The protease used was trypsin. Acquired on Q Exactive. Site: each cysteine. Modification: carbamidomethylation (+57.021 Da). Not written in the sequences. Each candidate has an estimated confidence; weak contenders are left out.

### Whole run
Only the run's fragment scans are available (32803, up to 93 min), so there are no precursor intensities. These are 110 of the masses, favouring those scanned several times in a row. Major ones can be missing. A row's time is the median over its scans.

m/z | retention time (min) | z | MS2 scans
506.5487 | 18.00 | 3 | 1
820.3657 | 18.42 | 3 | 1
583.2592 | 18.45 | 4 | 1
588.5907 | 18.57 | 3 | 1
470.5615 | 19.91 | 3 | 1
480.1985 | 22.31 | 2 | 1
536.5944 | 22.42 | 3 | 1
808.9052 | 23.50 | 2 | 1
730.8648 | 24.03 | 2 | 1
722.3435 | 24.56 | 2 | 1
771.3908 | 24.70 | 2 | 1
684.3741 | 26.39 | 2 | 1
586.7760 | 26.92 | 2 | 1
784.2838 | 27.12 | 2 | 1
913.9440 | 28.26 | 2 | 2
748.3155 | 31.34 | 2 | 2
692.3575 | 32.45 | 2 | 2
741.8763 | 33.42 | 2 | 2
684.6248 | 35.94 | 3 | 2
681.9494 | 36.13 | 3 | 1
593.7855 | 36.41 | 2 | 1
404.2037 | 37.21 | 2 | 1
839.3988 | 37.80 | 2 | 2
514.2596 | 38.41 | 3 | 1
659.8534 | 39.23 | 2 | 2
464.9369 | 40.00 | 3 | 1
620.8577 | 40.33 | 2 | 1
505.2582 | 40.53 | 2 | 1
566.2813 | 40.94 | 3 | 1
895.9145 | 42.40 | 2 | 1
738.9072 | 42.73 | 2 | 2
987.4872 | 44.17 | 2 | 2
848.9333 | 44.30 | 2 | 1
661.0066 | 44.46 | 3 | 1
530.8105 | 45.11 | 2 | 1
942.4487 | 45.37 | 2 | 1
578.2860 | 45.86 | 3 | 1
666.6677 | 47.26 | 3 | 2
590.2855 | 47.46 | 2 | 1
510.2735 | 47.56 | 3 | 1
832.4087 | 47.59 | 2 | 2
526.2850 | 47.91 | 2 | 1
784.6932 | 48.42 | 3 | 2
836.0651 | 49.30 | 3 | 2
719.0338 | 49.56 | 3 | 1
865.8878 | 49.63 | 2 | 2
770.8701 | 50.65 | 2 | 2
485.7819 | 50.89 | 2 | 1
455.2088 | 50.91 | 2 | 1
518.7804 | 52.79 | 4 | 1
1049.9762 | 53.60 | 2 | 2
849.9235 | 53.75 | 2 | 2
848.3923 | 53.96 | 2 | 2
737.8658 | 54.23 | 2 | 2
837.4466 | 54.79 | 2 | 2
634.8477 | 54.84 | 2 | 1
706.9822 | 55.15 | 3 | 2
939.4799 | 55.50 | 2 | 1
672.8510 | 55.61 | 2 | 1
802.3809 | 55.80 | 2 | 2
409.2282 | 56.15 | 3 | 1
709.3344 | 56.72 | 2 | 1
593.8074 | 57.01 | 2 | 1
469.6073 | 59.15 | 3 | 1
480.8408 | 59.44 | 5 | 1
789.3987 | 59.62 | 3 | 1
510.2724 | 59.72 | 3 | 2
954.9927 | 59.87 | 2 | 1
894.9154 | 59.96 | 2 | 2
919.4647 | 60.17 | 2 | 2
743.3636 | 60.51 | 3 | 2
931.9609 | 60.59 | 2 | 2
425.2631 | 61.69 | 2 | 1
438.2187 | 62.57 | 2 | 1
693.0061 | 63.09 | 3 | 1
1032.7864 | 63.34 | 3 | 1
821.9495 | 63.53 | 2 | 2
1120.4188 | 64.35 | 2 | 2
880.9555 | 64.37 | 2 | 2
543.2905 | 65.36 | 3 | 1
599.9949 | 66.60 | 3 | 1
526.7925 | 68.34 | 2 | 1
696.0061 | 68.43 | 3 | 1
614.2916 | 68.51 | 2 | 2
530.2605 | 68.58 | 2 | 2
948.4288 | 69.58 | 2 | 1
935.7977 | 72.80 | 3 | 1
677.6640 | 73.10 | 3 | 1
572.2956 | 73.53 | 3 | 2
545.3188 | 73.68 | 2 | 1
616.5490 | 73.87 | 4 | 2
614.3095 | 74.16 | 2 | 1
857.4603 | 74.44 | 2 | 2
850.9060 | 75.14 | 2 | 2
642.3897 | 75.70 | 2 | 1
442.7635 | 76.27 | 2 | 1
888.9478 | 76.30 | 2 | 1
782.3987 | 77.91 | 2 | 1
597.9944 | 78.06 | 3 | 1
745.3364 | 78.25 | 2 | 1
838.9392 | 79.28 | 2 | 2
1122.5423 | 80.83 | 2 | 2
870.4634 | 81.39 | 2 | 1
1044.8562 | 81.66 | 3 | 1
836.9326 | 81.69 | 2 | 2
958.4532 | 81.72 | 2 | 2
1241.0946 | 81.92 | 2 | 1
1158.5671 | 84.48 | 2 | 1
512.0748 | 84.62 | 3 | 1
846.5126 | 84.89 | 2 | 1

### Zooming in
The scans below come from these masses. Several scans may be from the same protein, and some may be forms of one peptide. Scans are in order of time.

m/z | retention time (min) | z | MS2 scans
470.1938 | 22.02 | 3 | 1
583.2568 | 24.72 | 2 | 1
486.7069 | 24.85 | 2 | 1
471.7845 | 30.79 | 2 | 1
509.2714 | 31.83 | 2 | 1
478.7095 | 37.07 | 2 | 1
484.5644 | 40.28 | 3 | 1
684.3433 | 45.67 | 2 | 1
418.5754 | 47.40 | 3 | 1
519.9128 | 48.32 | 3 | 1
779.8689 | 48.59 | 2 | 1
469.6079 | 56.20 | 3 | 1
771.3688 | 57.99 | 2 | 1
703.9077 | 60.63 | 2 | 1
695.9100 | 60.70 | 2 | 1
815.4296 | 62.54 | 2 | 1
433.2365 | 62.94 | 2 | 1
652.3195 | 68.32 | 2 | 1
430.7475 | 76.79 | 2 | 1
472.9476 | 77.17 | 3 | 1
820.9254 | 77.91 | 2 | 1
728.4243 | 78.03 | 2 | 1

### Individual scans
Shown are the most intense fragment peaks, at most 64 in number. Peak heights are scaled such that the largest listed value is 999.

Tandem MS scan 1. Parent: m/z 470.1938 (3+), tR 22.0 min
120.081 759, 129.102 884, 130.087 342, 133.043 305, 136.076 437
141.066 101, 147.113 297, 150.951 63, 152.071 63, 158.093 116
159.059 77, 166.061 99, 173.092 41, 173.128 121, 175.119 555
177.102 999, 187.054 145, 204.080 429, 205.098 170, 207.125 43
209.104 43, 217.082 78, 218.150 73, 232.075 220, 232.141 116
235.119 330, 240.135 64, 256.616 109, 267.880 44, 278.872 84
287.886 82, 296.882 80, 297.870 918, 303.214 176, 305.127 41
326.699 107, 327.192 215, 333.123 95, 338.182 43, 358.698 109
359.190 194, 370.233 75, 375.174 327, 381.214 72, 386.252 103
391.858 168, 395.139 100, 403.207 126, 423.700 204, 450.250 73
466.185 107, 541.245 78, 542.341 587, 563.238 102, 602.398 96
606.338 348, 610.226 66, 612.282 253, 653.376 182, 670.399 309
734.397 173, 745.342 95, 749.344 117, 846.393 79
Sequences that fit:
1. CATDDPHACYAK (confidence 99%)
Peaks accounted for: 147.113: y1 | 218.150: y2 | 381.214: y3 | 541.245: y4 | 612.282: y5 | 749.344: y6 | 375.174: y6^2 | 846.393: y7 | 423.700: y7^2 | 232.075: b2 | 333.123: b3 | 129.102: y1-H2O | 130.087: y1-NH3 | 133.043: a1 | 204.080: a2 | 305.127: a3 | 395.139: int. ACY | 466.185: int. PHAC | 136.076: imm. Y

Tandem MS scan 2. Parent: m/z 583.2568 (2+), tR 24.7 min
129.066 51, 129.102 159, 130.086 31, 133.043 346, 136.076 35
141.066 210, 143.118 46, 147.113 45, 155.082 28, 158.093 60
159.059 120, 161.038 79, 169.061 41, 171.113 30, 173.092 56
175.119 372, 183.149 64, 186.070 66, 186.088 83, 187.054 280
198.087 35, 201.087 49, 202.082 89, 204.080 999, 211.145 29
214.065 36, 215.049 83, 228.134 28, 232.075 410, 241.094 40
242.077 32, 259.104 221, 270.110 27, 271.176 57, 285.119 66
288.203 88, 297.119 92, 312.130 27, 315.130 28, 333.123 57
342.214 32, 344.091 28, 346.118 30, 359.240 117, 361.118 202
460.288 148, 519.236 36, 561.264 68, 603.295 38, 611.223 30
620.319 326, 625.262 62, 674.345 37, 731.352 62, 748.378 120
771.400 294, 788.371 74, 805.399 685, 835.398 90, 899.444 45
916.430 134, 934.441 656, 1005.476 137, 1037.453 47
Sequences that fit:
1. CAEGQCTALR (confidence 99%)
Peaks accounted for: 175.119: y1 | 288.203: y2 | 359.240: y3 | 460.288: y4 | 620.319: y5 | 748.378: y6 | 805.399: y7 | 934.441: y8 | 1005.476: y9 | 232.075: b2 | 361.118: b3 | 158.093: y1-NH3 | 271.176: y2-NH3 | 342.214: y3-NH3 | 603.295: y5-NH3 | 731.352: y6-NH3 | 788.371: y7-NH3 | 916.430: y8-H2O | 214.065: b2-H2O | 133.043: a1 | 204.080: a2 | 333.123: a3 | 155.082: int. TA-H2O | 173.092: int. TA | 186.088: int. GQ | 201.087: int. AE | 297.119: int. EGQ-H2O | 315.130: int. EGQ | 346.118: int. GQC

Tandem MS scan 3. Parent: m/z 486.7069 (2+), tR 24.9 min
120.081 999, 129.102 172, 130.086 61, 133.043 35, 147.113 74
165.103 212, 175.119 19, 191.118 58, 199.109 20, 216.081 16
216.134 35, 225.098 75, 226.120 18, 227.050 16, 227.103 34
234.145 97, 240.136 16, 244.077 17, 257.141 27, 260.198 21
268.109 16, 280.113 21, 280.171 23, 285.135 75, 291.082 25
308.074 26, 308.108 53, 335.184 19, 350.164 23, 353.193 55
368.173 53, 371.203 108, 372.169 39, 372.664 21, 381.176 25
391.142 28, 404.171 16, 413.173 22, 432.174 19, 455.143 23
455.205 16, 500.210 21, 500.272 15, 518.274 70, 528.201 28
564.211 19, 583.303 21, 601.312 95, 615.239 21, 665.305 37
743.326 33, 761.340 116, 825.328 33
Sequences that fit:
1. FCM[Oxidation]FHSK (confidence 99%)
Peaks accounted for: 147.113: y1 | 234.145: y2 | 371.203: y3 | 518.274: y4 | 665.305: y5 | 825.328: y6 | 413.173: y6^2 | 308.108: b2 | 455.143: b3 | 129.102: y1-H2O | 130.086: y1-NH3 | 216.134: y2-H2O | 353.193: y3-H2O | 601.312: y5-CH4SO | 761.340: y6-CH4SO | 381.176: y6-CH4SO^2 | 404.171: y6-H2O^2 | 391.142: b3-CH4SO | 280.113: a2 | 225.098: int. HS | 257.141: int. FH-CO | 285.135: int. FH | 308.074: int. CM[Oxidation] | 372.169: int. FHS | 432.174: int. M[Oxidation]FH | 120.081: imm. F | 133.043: imm. C(cam)

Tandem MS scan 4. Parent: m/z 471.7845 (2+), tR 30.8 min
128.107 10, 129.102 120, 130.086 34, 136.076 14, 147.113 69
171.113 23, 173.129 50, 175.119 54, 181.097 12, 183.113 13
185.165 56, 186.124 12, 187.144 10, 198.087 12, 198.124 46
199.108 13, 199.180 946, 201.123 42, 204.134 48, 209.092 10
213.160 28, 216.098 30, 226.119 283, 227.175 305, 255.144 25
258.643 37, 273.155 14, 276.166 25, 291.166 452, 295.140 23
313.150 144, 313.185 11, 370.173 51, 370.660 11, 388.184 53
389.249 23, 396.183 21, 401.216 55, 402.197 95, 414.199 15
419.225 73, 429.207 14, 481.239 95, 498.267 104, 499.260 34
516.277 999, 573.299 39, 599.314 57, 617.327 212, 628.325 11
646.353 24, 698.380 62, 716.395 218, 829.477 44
Sequences that fit:
1. IIVTPQSGK (confidence 99%)
Peaks accounted for: 147.113: y1 | 204.134: y2 | 291.166: y3 | 419.225: y4 | 516.277: y5 | 258.643: y5^2 | 617.327: y6 | 716.395: y7 | 829.477: y8 | 227.175: b2 | 129.102: y1-H2O | 130.086: y1-NH3 | 186.124: y2-H2O | 273.155: y3-H2O | 401.216: y4-H2O | 402.197: y4-NH3 | 498.267: y5-H2O | 599.314: y6-H2O | 698.380: y7-H2O | 199.180: a2 | 171.113: int. TP-CO | 173.129: int. VT-CO | 181.097: int. TP-H2O | 183.113: int. VT-H2O | 185.165: int. IV-CO | 198.087: int. QS-H2O | 198.124: int. PQ-CO | 199.108: int. TP | 201.123: int. VT | 213.160: int. IV | 216.098: int. QS | 226.119: int. PQ | 295.140: int. PQS-H2O | 313.150: int. PQS | 370.173: int. PQSG | 414.199: int. TPQS

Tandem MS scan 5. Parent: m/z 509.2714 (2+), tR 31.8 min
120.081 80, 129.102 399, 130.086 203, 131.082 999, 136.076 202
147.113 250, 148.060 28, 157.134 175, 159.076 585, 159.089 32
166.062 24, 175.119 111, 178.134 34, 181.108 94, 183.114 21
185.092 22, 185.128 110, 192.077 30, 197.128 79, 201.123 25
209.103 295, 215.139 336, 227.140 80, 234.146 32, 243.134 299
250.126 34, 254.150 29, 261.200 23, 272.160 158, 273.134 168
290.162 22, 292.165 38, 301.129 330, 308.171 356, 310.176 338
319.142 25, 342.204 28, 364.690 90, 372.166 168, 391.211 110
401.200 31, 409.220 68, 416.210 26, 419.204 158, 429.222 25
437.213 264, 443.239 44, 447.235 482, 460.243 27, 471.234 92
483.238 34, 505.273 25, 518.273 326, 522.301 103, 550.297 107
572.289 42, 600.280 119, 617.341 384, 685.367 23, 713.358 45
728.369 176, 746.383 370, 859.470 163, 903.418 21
Sequences that fit:
1. SALEVAHYK (confidence 99%)
Peaks accounted for: 147.113: y1 | 310.176: y2 | 447.235: y3 | 518.273: y4 | 617.341: y5 | 746.383: y6 | 859.470: y7 | 159.076: b2 | 272.160: b3 | 401.200: b4 | 129.102: y1-H2O | 130.086: y1-NH3 | 292.165: y2-H2O | 429.222: y3-H2O | 728.369: y6-H2O | 364.690: y6-H2O^2 | 254.150: b3-H2O | 131.082: a2 | 157.134: int. AL-CO | 181.108: int. AH-CO | 185.128: int. AL | 209.103: int. AH | 215.139: int. LE-CO | 243.134: int. LE | 273.134: int. HY-CO | 301.129: int. HY | 308.171: int. VAH | 342.204: int. LEV | 372.166: int. AHY | 437.213: int. EVAH | 471.234: int. VAHY | 136.076: imm. Y

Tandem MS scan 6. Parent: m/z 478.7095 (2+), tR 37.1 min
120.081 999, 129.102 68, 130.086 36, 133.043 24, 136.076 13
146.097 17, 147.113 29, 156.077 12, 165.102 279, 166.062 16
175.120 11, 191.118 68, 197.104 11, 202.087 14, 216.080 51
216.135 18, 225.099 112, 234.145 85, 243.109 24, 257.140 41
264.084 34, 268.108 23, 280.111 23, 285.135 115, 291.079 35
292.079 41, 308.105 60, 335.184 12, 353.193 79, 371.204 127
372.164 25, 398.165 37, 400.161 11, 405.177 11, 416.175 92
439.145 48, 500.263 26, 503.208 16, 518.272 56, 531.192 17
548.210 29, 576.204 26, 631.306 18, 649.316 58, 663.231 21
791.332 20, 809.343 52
Against scan 3, the neutral mass is about 15.99 Da lighter. Recurring here: that scan's b2, y1, y2, y3 and y4. Moved by the same mass, divided by the ion's charge: that scan's b3 to 439.145, y5 to 649.316, y6 to 809.343, y6^2 to 405.177.
Sequences that fit:
1. FCMFHSK (confidence 99%)
Peaks accounted for: 147.113: y1 | 234.145: y2 | 371.204: y3 | 518.272: y4 | 649.316: y5 | 809.343: y6 | 405.177: y6^2 | 308.105: b2 | 439.145: b3 | 129.102: y1-H2O | 130.086: y1-NH3 | 216.135: y2-H2O | 353.193: y3-H2O | 500.263: y4-H2O | 631.306: y5-H2O | 791.332: y6-H2O | 280.111: a2 | 197.104: int. HS-CO | 225.099: int. HS | 257.140: int. FH-CO | 264.084: int. CM-CO | 285.135: int. FH | 292.079: int. CM | 372.164: int. FHS | 416.175: int. MFH | 503.208: int. MFHS | 576.204: int. CMFH | 120.081: imm. F | 133.043: imm. C(cam)

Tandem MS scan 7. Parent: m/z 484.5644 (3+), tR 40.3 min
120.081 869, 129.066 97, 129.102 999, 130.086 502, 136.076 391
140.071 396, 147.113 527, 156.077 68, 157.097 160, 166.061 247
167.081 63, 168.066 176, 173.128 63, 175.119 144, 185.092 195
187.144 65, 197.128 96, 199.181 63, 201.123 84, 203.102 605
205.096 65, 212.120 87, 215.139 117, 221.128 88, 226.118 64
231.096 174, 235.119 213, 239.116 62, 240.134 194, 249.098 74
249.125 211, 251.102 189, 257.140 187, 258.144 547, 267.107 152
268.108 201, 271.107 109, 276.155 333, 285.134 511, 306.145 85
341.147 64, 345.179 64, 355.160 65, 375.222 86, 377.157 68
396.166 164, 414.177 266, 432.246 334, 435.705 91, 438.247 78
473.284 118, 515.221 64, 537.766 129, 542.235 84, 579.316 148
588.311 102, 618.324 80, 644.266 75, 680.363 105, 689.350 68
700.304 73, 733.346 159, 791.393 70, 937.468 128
Sequences that fit:
1. TEFHEQTFGVEK (confidence 99%)
Peaks accounted for: 147.113: y1 | 276.155: y2 | 375.222: y3 | 432.246: y4 | 579.316: y5 | 680.363: y6 | 937.468: y8 | 537.766: y9^2 | 231.096: b2 | 515.221: b4 | 644.266: b5 | 129.102: y1-H2O | 130.086: y1-NH3 | 258.144: y2-H2O | 791.393: y7-NH3 | 203.102: a2 | 306.145: int. TFG | 396.166: int. EFH-H2O | 414.177: int. EFH | 542.235: int. FHEQ | 120.081: imm. F

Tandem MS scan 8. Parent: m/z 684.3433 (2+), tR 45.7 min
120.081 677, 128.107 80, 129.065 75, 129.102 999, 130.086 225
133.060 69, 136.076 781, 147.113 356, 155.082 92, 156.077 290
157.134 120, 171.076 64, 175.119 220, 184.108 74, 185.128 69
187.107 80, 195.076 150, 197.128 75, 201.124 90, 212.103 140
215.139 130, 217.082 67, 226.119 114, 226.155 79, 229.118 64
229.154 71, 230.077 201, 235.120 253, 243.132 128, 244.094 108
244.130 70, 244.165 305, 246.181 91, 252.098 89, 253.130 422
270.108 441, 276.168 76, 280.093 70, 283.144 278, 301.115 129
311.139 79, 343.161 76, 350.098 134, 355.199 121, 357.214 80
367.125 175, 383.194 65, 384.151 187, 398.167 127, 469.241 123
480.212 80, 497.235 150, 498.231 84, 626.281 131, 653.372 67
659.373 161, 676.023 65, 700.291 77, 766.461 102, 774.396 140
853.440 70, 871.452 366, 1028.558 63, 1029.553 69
Sequences that fit:
1. NPGDLPN[Deamidated]GQVEVK (confidence 99%)
Peaks accounted for: 147.113: y1 | 246.181: y2 | 659.373: y6 | 774.396: y7 | 871.452: y8 | 212.103: b2 | 384.151: b4 | 497.235: b5 | 129.102: y1-H2O | 130.086: y1-NH3 | 229.154: y2-NH3 | 357.214: y3-H2O | 853.440: y8-H2O | 195.076: b2-NH3 | 252.098: b3-NH3 | 367.125: b4-NH3 | 480.212: b5-NH3 | 184.108: a2 | 469.241: a5 | 270.108: int. PGD | 301.115: int. N[Deamidated]GQ | 383.194: int. PGDL | 398.167: int. PN[Deamidated]GQ | 626.281: int. PN[Deamidated]GQVE

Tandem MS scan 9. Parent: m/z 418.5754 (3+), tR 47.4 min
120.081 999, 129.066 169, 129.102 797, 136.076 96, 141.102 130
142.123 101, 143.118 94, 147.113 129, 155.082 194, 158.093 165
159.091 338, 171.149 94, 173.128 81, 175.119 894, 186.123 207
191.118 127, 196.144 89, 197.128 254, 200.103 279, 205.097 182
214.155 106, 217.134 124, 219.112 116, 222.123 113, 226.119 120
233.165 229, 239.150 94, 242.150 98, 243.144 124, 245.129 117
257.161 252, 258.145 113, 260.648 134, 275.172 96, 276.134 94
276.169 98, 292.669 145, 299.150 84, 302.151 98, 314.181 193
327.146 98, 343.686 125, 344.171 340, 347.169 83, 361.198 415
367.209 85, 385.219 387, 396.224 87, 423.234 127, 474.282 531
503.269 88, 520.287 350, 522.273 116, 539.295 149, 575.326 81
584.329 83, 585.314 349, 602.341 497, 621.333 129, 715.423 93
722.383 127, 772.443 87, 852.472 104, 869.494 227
Sequences that fit:
1. AGKQPGLQIWR (confidence 99%)
Peaks accounted for: 175.119: y1 | 361.198: y2 | 474.282: y3 | 602.341: y4 | 715.423: y5 | 772.443: y6 | 869.494: y7 | 129.066: b2 | 257.161: b3 | 385.219: b4 | 539.295: b6 | 158.093: y1-NH3 | 344.171: y2-NH3 | 584.329: y4-H2O | 585.314: y4-NH3 | 852.472: y7-NH3 | 239.150: b3-H2O | 120.081: b3-H2O^2 | 367.209: b4-H2O | 155.082: int. PG | 186.123: int. GK | 214.155: int. LQ-CO | 226.119: int. QP | 242.150: int. LQ | 314.181: int. GKQ | 396.224: int. QPGL | 159.091: imm. W

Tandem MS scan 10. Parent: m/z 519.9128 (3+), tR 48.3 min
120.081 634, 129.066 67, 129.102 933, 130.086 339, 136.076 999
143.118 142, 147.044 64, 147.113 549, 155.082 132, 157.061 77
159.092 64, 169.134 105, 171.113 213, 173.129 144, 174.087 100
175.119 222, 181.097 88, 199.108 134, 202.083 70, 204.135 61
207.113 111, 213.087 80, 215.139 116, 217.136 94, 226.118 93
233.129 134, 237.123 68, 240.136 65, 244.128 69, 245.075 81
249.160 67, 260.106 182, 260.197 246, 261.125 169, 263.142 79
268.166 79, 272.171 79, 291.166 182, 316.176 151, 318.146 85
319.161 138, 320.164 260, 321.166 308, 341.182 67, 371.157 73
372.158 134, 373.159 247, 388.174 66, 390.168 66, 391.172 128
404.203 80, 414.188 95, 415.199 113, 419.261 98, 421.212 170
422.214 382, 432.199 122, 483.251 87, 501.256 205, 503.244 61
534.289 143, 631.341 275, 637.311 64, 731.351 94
Sequences that fit:
1. YPGIM[Oxidation]SFDPDKSGK (confidence 99%)
Peaks accounted for: 147.113: y1 | 204.135: y2 | 291.166: y3 | 419.261: y4 | 534.289: y5 | 631.341: y6 | 316.176: y6^2 | 261.125: b2 | 318.146: b3 | 129.102: y1-H2O | 130.086: y1-NH3 | 233.129: a2 | 268.166: int. PGI | 341.182: int. PDK | 415.199: int. PGIM[Oxidation] | 120.081: imm. F | 136.076: imm. Y

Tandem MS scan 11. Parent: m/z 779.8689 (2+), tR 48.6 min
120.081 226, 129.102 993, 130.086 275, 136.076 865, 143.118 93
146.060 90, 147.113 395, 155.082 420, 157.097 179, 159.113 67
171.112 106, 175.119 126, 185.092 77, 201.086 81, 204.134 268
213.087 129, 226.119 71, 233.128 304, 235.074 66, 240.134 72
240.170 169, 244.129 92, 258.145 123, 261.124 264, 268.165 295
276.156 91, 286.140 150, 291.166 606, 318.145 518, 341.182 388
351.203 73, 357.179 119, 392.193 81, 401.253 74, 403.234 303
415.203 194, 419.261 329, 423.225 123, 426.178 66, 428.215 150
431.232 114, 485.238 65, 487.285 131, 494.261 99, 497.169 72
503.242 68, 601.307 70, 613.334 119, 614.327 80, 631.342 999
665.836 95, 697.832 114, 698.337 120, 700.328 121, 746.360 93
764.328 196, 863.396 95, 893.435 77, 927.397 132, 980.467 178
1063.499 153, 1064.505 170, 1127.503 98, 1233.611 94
Sequences that fit:
1. YPGIM[Oxidation]SFDPDKSGK isolated at M+1 (confidence 99%)
Peaks accounted for: 147.113: y1 | 204.134: y2 | 291.166: y3 | 419.261: y4 | 631.342: y6 | 746.360: y7 | 893.435: y8 | 980.467: y9 | 1127.503: y10 | 697.832: y13^2 | 261.124: b2 | 318.145: b3 | 431.232: b4 | 927.397: b8 | 129.102: y1-H2O | 130.086: y1-NH3 | 401.253: y4-H2O | 613.334: y6-H2O | 1063.499: y10-CH4SO | 1233.611: y12-CH4SO | 665.836: y13-CH4SO^2 | 863.396: b8-CH4SO | 233.128: a2 | 403.234: a4 | 143.118: int. GI-CO | 155.082: int. PG | 171.112: int. GI | 185.092: int. DP-CO | 213.087: int. DP | 235.074: int. M[Oxidation]S | 244.129: int. DK | 268.165: int. PGI | 341.182: int. PDK | 415.203: int. PGIM[Oxidation] | 428.215: int. PDKS | 485.238: int. PDKSG | 497.169: int. M[Oxidation]SFD | 120.081: imm. F | 136.076: imm. Y | 698.337: y13^2 13C | 1064.505: y10-CH4SO 13C

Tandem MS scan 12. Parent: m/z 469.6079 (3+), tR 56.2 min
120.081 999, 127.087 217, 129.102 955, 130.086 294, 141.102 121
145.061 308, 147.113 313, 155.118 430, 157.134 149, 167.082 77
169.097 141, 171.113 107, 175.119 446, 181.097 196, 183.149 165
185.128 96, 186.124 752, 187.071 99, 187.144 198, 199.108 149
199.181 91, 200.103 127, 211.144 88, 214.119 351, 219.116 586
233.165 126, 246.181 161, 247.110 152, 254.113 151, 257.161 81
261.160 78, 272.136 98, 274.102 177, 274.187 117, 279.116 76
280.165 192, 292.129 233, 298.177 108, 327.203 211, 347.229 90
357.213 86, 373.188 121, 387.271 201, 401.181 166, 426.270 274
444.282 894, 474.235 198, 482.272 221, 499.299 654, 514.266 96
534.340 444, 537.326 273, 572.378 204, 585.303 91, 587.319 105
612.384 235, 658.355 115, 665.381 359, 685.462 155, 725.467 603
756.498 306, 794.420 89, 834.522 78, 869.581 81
Sequences that fit:
1. M[Oxidation]VSGFIALKPTVK (confidence 99%)
Peaks accounted for: 147.113: y1 | 246.181: y2 | 347.229: y3 | 444.282: y4 | 572.378: y5 | 685.462: y6 | 756.498: y7 | 869.581: y8 | 247.110: b2 | 482.272: b9^2 | 129.102: y1-H2O | 130.086: y1-NH3 | 426.270: y4-H2O | 474.235: b5-CH4SO | 587.319: b6-CH4SO | 658.355: b7-CH4SO | 219.116: a2 | 280.165: int. PTV-H2O | 292.129: int. SGF | 298.177: int. PTV | 327.203: int. KPT | 120.081: imm. F

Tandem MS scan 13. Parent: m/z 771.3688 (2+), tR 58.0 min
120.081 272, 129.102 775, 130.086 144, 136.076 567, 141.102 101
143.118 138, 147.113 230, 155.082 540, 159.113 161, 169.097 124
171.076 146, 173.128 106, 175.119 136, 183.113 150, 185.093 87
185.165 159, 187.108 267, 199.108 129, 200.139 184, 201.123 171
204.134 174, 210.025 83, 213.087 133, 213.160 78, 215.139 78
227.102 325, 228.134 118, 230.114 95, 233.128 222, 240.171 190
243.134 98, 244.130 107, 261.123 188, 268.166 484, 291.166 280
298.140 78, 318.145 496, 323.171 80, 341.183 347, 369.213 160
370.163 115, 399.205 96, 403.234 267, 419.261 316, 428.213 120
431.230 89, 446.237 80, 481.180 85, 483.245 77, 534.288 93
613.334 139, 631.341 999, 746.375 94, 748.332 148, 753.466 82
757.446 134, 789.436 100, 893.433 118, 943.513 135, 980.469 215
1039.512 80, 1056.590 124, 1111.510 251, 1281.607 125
Relative to scan 10, this peptide measures about 15.99 Da lighter. Shared peaks include scan 10's b2, b3, y1, y2, y3, y4, y5 and y6.
Sequences that fit:
1. YPGIMSFDPDKSGK (confidence 99%)
Peaks accounted for: 147.113: y1 | 204.134: y2 | 291.166: y3 | 419.261: y4 | 534.288: y5 | 631.341: y6 | 746.375: y7 | 893.433: y8 | 980.469: y9 | 1111.510: y10 | 1281.607: y12 | 261.123: b2 | 318.145: b3 | 431.230: b4 | 129.102: y1-H2O | 130.086: y1-NH3 | 187.108: y2-NH3 | 613.334: y6-H2O | 233.128: a2 | 403.234: a4 | 155.082: int. PG | 185.093: int. DP-CO | 213.087: int. DP | 244.130: int. DK | 268.166: int. PGI | 341.183: int. PDK | 399.205: int. PGIM | 428.213: int. PDKS | 120.081: imm. F | 136.076: imm. Y

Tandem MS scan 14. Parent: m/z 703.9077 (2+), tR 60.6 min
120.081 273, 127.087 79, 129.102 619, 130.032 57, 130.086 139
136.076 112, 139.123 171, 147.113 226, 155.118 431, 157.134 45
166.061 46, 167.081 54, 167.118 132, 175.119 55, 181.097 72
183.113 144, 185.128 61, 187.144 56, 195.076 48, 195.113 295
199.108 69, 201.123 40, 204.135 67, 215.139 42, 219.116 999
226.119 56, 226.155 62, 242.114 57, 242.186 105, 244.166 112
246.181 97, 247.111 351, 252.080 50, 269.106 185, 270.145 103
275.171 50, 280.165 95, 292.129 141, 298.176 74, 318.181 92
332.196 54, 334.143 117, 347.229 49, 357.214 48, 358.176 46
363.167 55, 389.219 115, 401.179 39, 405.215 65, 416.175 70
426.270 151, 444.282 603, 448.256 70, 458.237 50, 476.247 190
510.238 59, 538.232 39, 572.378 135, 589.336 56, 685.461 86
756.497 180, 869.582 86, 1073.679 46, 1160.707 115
Same neutral mass as scan 12, in a different charge state, but 4 min later. Recurring here: that scan's y1, y2, y3, y4, y5, y6, y7 and y8.
Sequences that fit:
1. M[Oxidation]VSGFIALKPTVK (confidence 99%)
Peaks accounted for: 147.113: y1 | 246.181: y2 | 347.229: y3 | 444.282: y4 | 572.378: y5 | 685.461: y6 | 756.497: y7 | 869.582: y8 | 1073.679: y10 | 1160.707: y11 | 247.111: b2 | 334.143: b3 | 538.232: b5 | 129.102: y1-H2O | 130.086: y1-NH3 | 426.270: y4-H2O | 183.113: b2-CH4SO | 270.145: b3-CH4SO | 219.116: a2 | 510.238: a5 | 157.134: int. IA-CO | 181.097: int. PT-H2O | 185.128: int. IA | 199.108: int. PT | 201.123: int. TV | 226.155: int. KP | 242.186: int. LK | 280.165: int. PTV-H2O | 292.129: int. SGF | 298.176: int. PTV | 318.181: int. GFI | 332.196: int. FIA | 389.219: int. GFIA | 405.215: int. SGFI | 120.081: imm. F

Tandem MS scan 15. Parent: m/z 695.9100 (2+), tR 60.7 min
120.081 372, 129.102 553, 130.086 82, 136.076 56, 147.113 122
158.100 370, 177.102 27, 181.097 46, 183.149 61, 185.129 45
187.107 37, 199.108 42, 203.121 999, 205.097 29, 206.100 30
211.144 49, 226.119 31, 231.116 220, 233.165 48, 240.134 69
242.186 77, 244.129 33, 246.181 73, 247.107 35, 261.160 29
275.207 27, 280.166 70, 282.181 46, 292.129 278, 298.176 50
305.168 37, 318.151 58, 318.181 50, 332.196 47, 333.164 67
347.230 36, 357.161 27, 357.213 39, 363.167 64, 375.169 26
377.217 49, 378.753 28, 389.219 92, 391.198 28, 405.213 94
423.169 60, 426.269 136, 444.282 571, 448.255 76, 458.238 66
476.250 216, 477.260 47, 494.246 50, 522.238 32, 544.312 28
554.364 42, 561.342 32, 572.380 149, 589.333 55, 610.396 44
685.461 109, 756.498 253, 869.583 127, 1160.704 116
Against scan 14, the neutral mass is about 16.00 Da lighter. Recurring here: that scan's y2, y3, y4, y5, y6, y7, y8 and y11. Moved by the same mass: scan 14's b2 to 231.116, b3 to 318.151, b5 to 522.238.
Sequences that fit:
1. MVSGFIALKPTVK (confidence 99%)
Peaks accounted for: 147.113: y1 | 246.181: y2 | 347.230: y3 | 444.282: y4 | 572.380: y5 | 685.461: y6 | 756.498: y7 | 378.753: y7^2 | 869.583: y8 | 1160.704: y11 | 231.116: b2 | 318.151: b3 | 375.169: b4 | 522.238: b5 | 129.102: y1-H2O | 130.086: y1-NH3 | 426.269: y4-H2O | 554.364: y5-H2O | 357.161: b4-H2O | 203.121: a2 | 494.246: a5 | 177.102: int. GF-CO | 181.097: int. PT-H2O | 185.129: int. IA | 187.107: int. VS | 199.108: int. PT | 205.097: int. GF | 226.119: int. VSG-H2O | 233.165: int. FI-CO | 242.186: int. LK | 244.129: int. VSG | 261.160: int. FI | 280.166: int. PTV-H2O | 292.129: int. SGF | 298.176: int. PTV | 318.181: int. GFI | 332.196: int. FIA | 389.219: int. GFIA | 391.198: int. VSGF | 405.213: int. SGFI | 120.081: imm. F

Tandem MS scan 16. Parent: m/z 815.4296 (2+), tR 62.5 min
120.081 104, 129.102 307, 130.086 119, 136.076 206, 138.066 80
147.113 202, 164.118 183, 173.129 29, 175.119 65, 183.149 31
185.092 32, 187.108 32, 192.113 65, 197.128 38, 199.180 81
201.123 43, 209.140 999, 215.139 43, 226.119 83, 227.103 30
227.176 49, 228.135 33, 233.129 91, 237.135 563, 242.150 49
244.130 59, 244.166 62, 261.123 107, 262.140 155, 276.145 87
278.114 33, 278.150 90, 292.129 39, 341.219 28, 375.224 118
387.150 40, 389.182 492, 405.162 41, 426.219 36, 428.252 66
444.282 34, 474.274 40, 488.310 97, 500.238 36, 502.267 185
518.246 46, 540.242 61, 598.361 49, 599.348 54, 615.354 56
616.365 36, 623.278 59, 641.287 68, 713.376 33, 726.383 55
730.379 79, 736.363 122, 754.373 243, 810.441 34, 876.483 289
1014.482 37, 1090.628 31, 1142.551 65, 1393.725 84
Sequences that fit:
1. HVSTDTLPYQILDK (confidence 99%)
Peaks accounted for: 147.113: y1 | 262.140: y2 | 375.224: y3 | 488.310: y4 | 616.365: y5 | 876.483: y7 | 1090.628: y9 | 1393.725: y12 | 237.135: b2 | 540.242: b5 | 641.287: b6 | 754.373: b7 | 426.219: b8^2 | 1014.482: b9 | 1142.551: b10 | 129.102: y1-H2O | 130.086: y1-NH3 | 244.130: y2-H2O | 598.361: y5-H2O | 599.348: y5-NH3 | 623.278: b6-H2O | 736.363: b7-H2O | 209.140: a2 | 726.383: a7 | 187.108: int. VS | 197.128: int. TL-H2O | 199.180: int. IL-CO | 215.139: int. TL | 227.176: int. IL | 233.129: int. PY-CO | 242.150: int. QI | 261.123: int. PY | 292.129: int. YQ | 389.182: int. PYQ | 405.162: int. STDT | 502.267: int. LPYQ | 615.354: int. PYQIL | 730.379: int. PYQILD | 136.076: imm. Y

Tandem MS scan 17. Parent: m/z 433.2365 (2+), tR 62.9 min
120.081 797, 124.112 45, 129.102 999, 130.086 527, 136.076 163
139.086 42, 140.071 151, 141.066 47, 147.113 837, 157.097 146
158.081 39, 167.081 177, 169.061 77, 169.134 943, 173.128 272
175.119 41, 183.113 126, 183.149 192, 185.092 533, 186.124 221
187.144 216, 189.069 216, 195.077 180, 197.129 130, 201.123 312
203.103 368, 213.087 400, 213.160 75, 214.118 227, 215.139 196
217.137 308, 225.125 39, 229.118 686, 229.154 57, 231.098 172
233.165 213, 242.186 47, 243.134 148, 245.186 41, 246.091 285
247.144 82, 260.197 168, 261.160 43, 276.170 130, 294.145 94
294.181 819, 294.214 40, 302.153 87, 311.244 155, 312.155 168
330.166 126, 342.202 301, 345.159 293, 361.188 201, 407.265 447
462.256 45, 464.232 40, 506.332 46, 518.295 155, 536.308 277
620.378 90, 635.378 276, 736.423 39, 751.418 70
Sequences that fit:
1. [Acetyl]-STVELFK (confidence 60%)
2. [Acetyl]-STVEIFK (confidence 30%)
Peaks accounted for (first sequence): 147.113: y1 | 294.181: y2 | 407.265: y3 | 536.308: y4 | 635.378: y5 | 736.423: y6 | 231.098: b2 | 330.166: b3 | 129.102: y1-H2O | 130.086: y1-NH3 | 276.170: y2-H2O | 518.295: y4-H2O | 213.087: b2-H2O | 312.155: b3-H2O | 203.103: a2 | 342.202: int. VEL | 120.081: imm. F

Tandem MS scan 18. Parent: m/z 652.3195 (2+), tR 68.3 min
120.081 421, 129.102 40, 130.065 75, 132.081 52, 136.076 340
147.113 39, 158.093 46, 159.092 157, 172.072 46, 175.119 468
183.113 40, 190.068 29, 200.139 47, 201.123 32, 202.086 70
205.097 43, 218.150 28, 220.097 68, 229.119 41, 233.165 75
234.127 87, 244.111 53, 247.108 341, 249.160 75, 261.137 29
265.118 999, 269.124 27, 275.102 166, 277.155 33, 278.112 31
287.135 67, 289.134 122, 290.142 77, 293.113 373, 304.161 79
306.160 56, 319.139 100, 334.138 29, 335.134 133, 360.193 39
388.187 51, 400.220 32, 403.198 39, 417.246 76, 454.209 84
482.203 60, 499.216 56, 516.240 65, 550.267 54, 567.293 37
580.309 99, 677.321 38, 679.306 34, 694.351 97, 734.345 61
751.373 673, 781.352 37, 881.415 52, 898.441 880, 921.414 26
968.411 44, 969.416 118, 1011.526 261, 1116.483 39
Sequences that fit:
1. EYIFGNYIER (confidence 99%)
Peaks accounted for: 175.119: y1 | 304.161: y2 | 417.246: y3 | 580.309: y4 | 694.351: y5 | 751.373: y6 | 898.441: y7 | 1011.526: y8 | 293.113: b2 | 158.093: y1-NH3 | 287.135: y2-NH3 | 400.220: y3-NH3 | 677.321: y5-NH3 | 734.345: y6-NH3 | 881.415: y7-NH3 | 275.102: b2-H2O | 388.187: b3-H2O | 265.118: a2 | 172.072: int. GN | 205.097: int. FG | 249.160: int. YI-CO | 277.155: int. YI | 278.112: int. NY | 319.139: int. FGN | 335.134: int. GNY | 482.203: int. FGNY | 120.081: imm. F | 136.076: imm. Y

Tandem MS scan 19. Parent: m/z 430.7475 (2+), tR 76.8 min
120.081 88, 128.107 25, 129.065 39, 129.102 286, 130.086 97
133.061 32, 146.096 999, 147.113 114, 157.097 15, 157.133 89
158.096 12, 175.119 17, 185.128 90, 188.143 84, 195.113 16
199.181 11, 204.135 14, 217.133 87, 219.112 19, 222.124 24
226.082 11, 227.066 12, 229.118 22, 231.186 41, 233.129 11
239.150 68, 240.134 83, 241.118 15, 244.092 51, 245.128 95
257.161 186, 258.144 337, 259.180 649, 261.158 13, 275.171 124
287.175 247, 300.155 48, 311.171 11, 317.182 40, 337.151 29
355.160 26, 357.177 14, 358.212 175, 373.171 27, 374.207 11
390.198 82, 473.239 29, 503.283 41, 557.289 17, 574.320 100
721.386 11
Sequences that fit:
1. [Delta:H(2)C(2)]-IFALDQK (confidence 90%)
Peaks accounted for: 147.113: y1 | 275.171: y2 | 390.198: y3 | 503.283: y4 | 574.320: y5 | 721.386: y6 | 287.175: b2 | 358.212: b3 | 129.102: y1-H2O | 130.086: y1-NH3 | 257.161: y2-H2O | 258.144: y2-NH3 | 373.171: y3-NH3 | 557.289: y5-NH3 | 259.180: a2 | 157.133: int. AL-CO | 185.128: int. AL | 219.112: int. FA | 229.118: int. LD | 244.092: int. DQ | 300.155: int. ALD | 357.177: int. LDQ | 120.081: imm. F

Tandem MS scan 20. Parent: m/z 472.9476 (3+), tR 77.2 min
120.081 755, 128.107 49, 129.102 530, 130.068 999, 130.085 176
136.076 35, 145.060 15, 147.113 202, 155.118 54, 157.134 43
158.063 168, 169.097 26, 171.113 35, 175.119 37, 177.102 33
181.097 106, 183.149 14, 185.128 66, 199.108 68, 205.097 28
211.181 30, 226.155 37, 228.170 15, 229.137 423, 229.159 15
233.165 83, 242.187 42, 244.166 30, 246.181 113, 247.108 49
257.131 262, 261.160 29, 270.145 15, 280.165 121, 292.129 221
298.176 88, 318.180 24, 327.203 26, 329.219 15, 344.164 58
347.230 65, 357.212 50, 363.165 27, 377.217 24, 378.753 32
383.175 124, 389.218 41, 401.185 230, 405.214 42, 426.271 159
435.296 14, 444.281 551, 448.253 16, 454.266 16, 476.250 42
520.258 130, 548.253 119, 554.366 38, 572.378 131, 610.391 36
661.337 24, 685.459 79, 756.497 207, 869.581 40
Compared with scan 15, this peptide measures about 26.02 Da heavier. The peaks in common include that scan's y2, y3, y4, y5, y6, y7, y7^2 and y8. Moved by the same mass: scan 15's b2 to 257.131, b3 to 344.164, b4 to 401.185, b5 to 548.253.
Sequences that fit:
1. [Delta:H(2)C(2)]-MVSGFIALKPTVK (confidence 90%)
Peaks accounted for: 147.113: y1 | 246.181: y2 | 347.230: y3 | 444.281: y4 | 572.378: y5 | 685.459: y6 | 756.497: y7 | 378.753: y7^2 | 869.581: y8 | 435.296: y8^2 | 158.063: b1 | 257.131: b2 | 344.164: b3 | 401.185: b4 | 548.253: b5 | 661.337: b6 | 129.102: y1-H2O | 130.085: y1-NH3 | 228.170: y2-H2O | 329.219: y3-H2O | 426.271: y4-H2O | 554.366: y5-H2O | 383.175: b4-H2O | 130.068: a1 | 229.137: a2 | 520.258: a5 | 145.060: int. SG | 157.134: int. IA-CO | 171.113: int. PT-CO | 177.102: int. GF-CO | 181.097: int. PT-H2O | 185.128: int. IA | 199.108: int. PT | 205.097: int. GF | 226.155: int. KP | 233.165: int. FI-CO | 242.187: int. LK | 261.160: int. FI | 280.165: int. PTV-H2O | 292.129: int. SGF | 298.176: int. PTV | 318.180: int. GFI | 327.203: int. KPT | 389.218: int. GFIA | 405.214: int. SGFI | 120.081: imm. F

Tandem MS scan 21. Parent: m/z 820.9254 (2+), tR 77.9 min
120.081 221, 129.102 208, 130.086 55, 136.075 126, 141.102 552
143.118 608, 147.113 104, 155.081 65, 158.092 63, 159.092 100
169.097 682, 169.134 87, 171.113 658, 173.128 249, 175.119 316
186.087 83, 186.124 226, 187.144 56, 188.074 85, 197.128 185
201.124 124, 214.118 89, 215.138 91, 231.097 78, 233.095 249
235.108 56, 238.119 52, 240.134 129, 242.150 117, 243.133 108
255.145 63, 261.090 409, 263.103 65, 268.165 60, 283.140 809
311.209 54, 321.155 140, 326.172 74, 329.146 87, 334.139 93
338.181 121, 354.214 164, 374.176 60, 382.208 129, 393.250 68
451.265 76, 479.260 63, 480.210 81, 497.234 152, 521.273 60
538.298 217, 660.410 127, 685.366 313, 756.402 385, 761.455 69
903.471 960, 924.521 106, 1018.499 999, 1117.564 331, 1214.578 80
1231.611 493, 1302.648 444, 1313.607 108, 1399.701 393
Sequences that fit:
1. GLAPANVDFAFSLYR (confidence 99%)
Peaks accounted for: 175.119: y1 | 338.181: y2 | 451.265: y3 | 538.298: y4 | 685.366: y5 | 756.402: y6 | 903.471: y7 | 1018.499: y8 | 1117.564: y9 | 1231.611: y10 | 1302.648: y11 | 1399.701: y12 | 171.113: b2 | 242.150: b3 | 158.092: y1-NH3 | 321.155: y2-NH3 | 521.273: y4-NH3 | 1214.578: y10-NH3 | 143.118: a2 | 141.102: int. AP-CO | 169.097: int. AP | 173.128: int. SL-CO | 186.087: int. AN | 186.124: int. NV-CO | 201.124: int. SL | 214.118: int. NV | 235.108: int. FS | 240.134: int. APA | 263.103: int. DF | 283.140: int. PAN | 329.146: int. NVD | 334.139: int. DFA | 382.208: int. PANV | 497.234: int. PANVD | 120.081: imm. F | 136.075: imm. Y

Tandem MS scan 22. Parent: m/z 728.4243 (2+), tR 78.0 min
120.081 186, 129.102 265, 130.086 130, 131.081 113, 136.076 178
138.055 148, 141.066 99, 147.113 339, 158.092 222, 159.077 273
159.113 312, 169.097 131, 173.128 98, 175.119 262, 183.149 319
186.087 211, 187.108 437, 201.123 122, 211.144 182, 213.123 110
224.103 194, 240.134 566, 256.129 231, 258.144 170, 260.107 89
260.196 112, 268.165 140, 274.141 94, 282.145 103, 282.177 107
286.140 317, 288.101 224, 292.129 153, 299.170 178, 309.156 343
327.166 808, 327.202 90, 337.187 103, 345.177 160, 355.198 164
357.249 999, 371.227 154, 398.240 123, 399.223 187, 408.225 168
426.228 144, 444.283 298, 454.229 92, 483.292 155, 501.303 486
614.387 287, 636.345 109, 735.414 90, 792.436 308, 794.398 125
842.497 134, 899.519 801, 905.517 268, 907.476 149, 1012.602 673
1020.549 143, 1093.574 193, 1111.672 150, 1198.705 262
Sequences that fit:
1. ASVSVLGDILGSPIK (confidence 99%)
Peaks accounted for: 147.113: y1 | 260.196: y2 | 357.249: y3 | 444.283: y4 | 501.303: y5 | 614.387: y6 | 842.497: y8 | 899.519: y9 | 1012.602: y10 | 1111.672: y11 | 1198.705: y12 | 159.077: b2 | 258.144: b3 | 345.177: b4 | 129.102: y1-H2O | 130.086: y1-NH3 | 483.292: y5-H2O | 141.066: b2-H2O | 240.134: b3-H2O | 327.166: b4-H2O | 131.081: a2 | 159.113: int. SV-CO | 169.097: int. SV-H2O | 183.149: int. PI-CO | 187.108: int. SV | 211.144: int. PI | 256.129: int. SVS-H2O | 274.141: int. SVS | 286.140: int. LGD | 355.198: int. LGSP | 371.227: int. ILGS | 399.223: int. LGDI

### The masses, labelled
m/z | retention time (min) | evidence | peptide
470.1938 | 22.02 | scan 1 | CATDDPHACYAK
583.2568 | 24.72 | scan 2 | CAEGQCTALR
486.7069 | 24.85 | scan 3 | FCM[Oxidation]FHSK
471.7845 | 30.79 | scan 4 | IIVTPQSGK
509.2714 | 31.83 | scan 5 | SALEVAHYK
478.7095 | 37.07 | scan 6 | FCMFHSK
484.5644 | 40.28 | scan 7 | TEFHEQTFGVEK
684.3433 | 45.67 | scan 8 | NPGDLPN[Deamidated]GQVEVK
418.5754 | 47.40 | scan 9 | AGKQPGLQIWR
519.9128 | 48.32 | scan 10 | YPGIM[Oxidation]SFDPDKSGK
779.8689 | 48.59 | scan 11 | YPGIM[Oxidation]SFDPDKSGK isolated at M+1
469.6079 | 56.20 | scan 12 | M[Oxidation]VSGFIALKPTVK
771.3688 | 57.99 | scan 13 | YPGIMSFDPDKSGK
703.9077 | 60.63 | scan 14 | M[Oxidation]VSGFIALKPTVK
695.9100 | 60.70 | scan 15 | MVSGFIALKPTVK
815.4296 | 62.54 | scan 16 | HVSTDTLPYQILDK
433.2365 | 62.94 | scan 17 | [Acetyl]-STVELFK (I or L uncertain)
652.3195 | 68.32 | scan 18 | EYIFGNYIER
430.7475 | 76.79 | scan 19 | [Delta:H(2)C(2)]-IFALDQK
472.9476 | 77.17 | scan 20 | [Delta:H(2)C(2)]-MVSGFIALKPTVK
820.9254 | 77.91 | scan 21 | GLAPANVDFAFSLYR
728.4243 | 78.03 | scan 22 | ASVSVLGDILGSPIK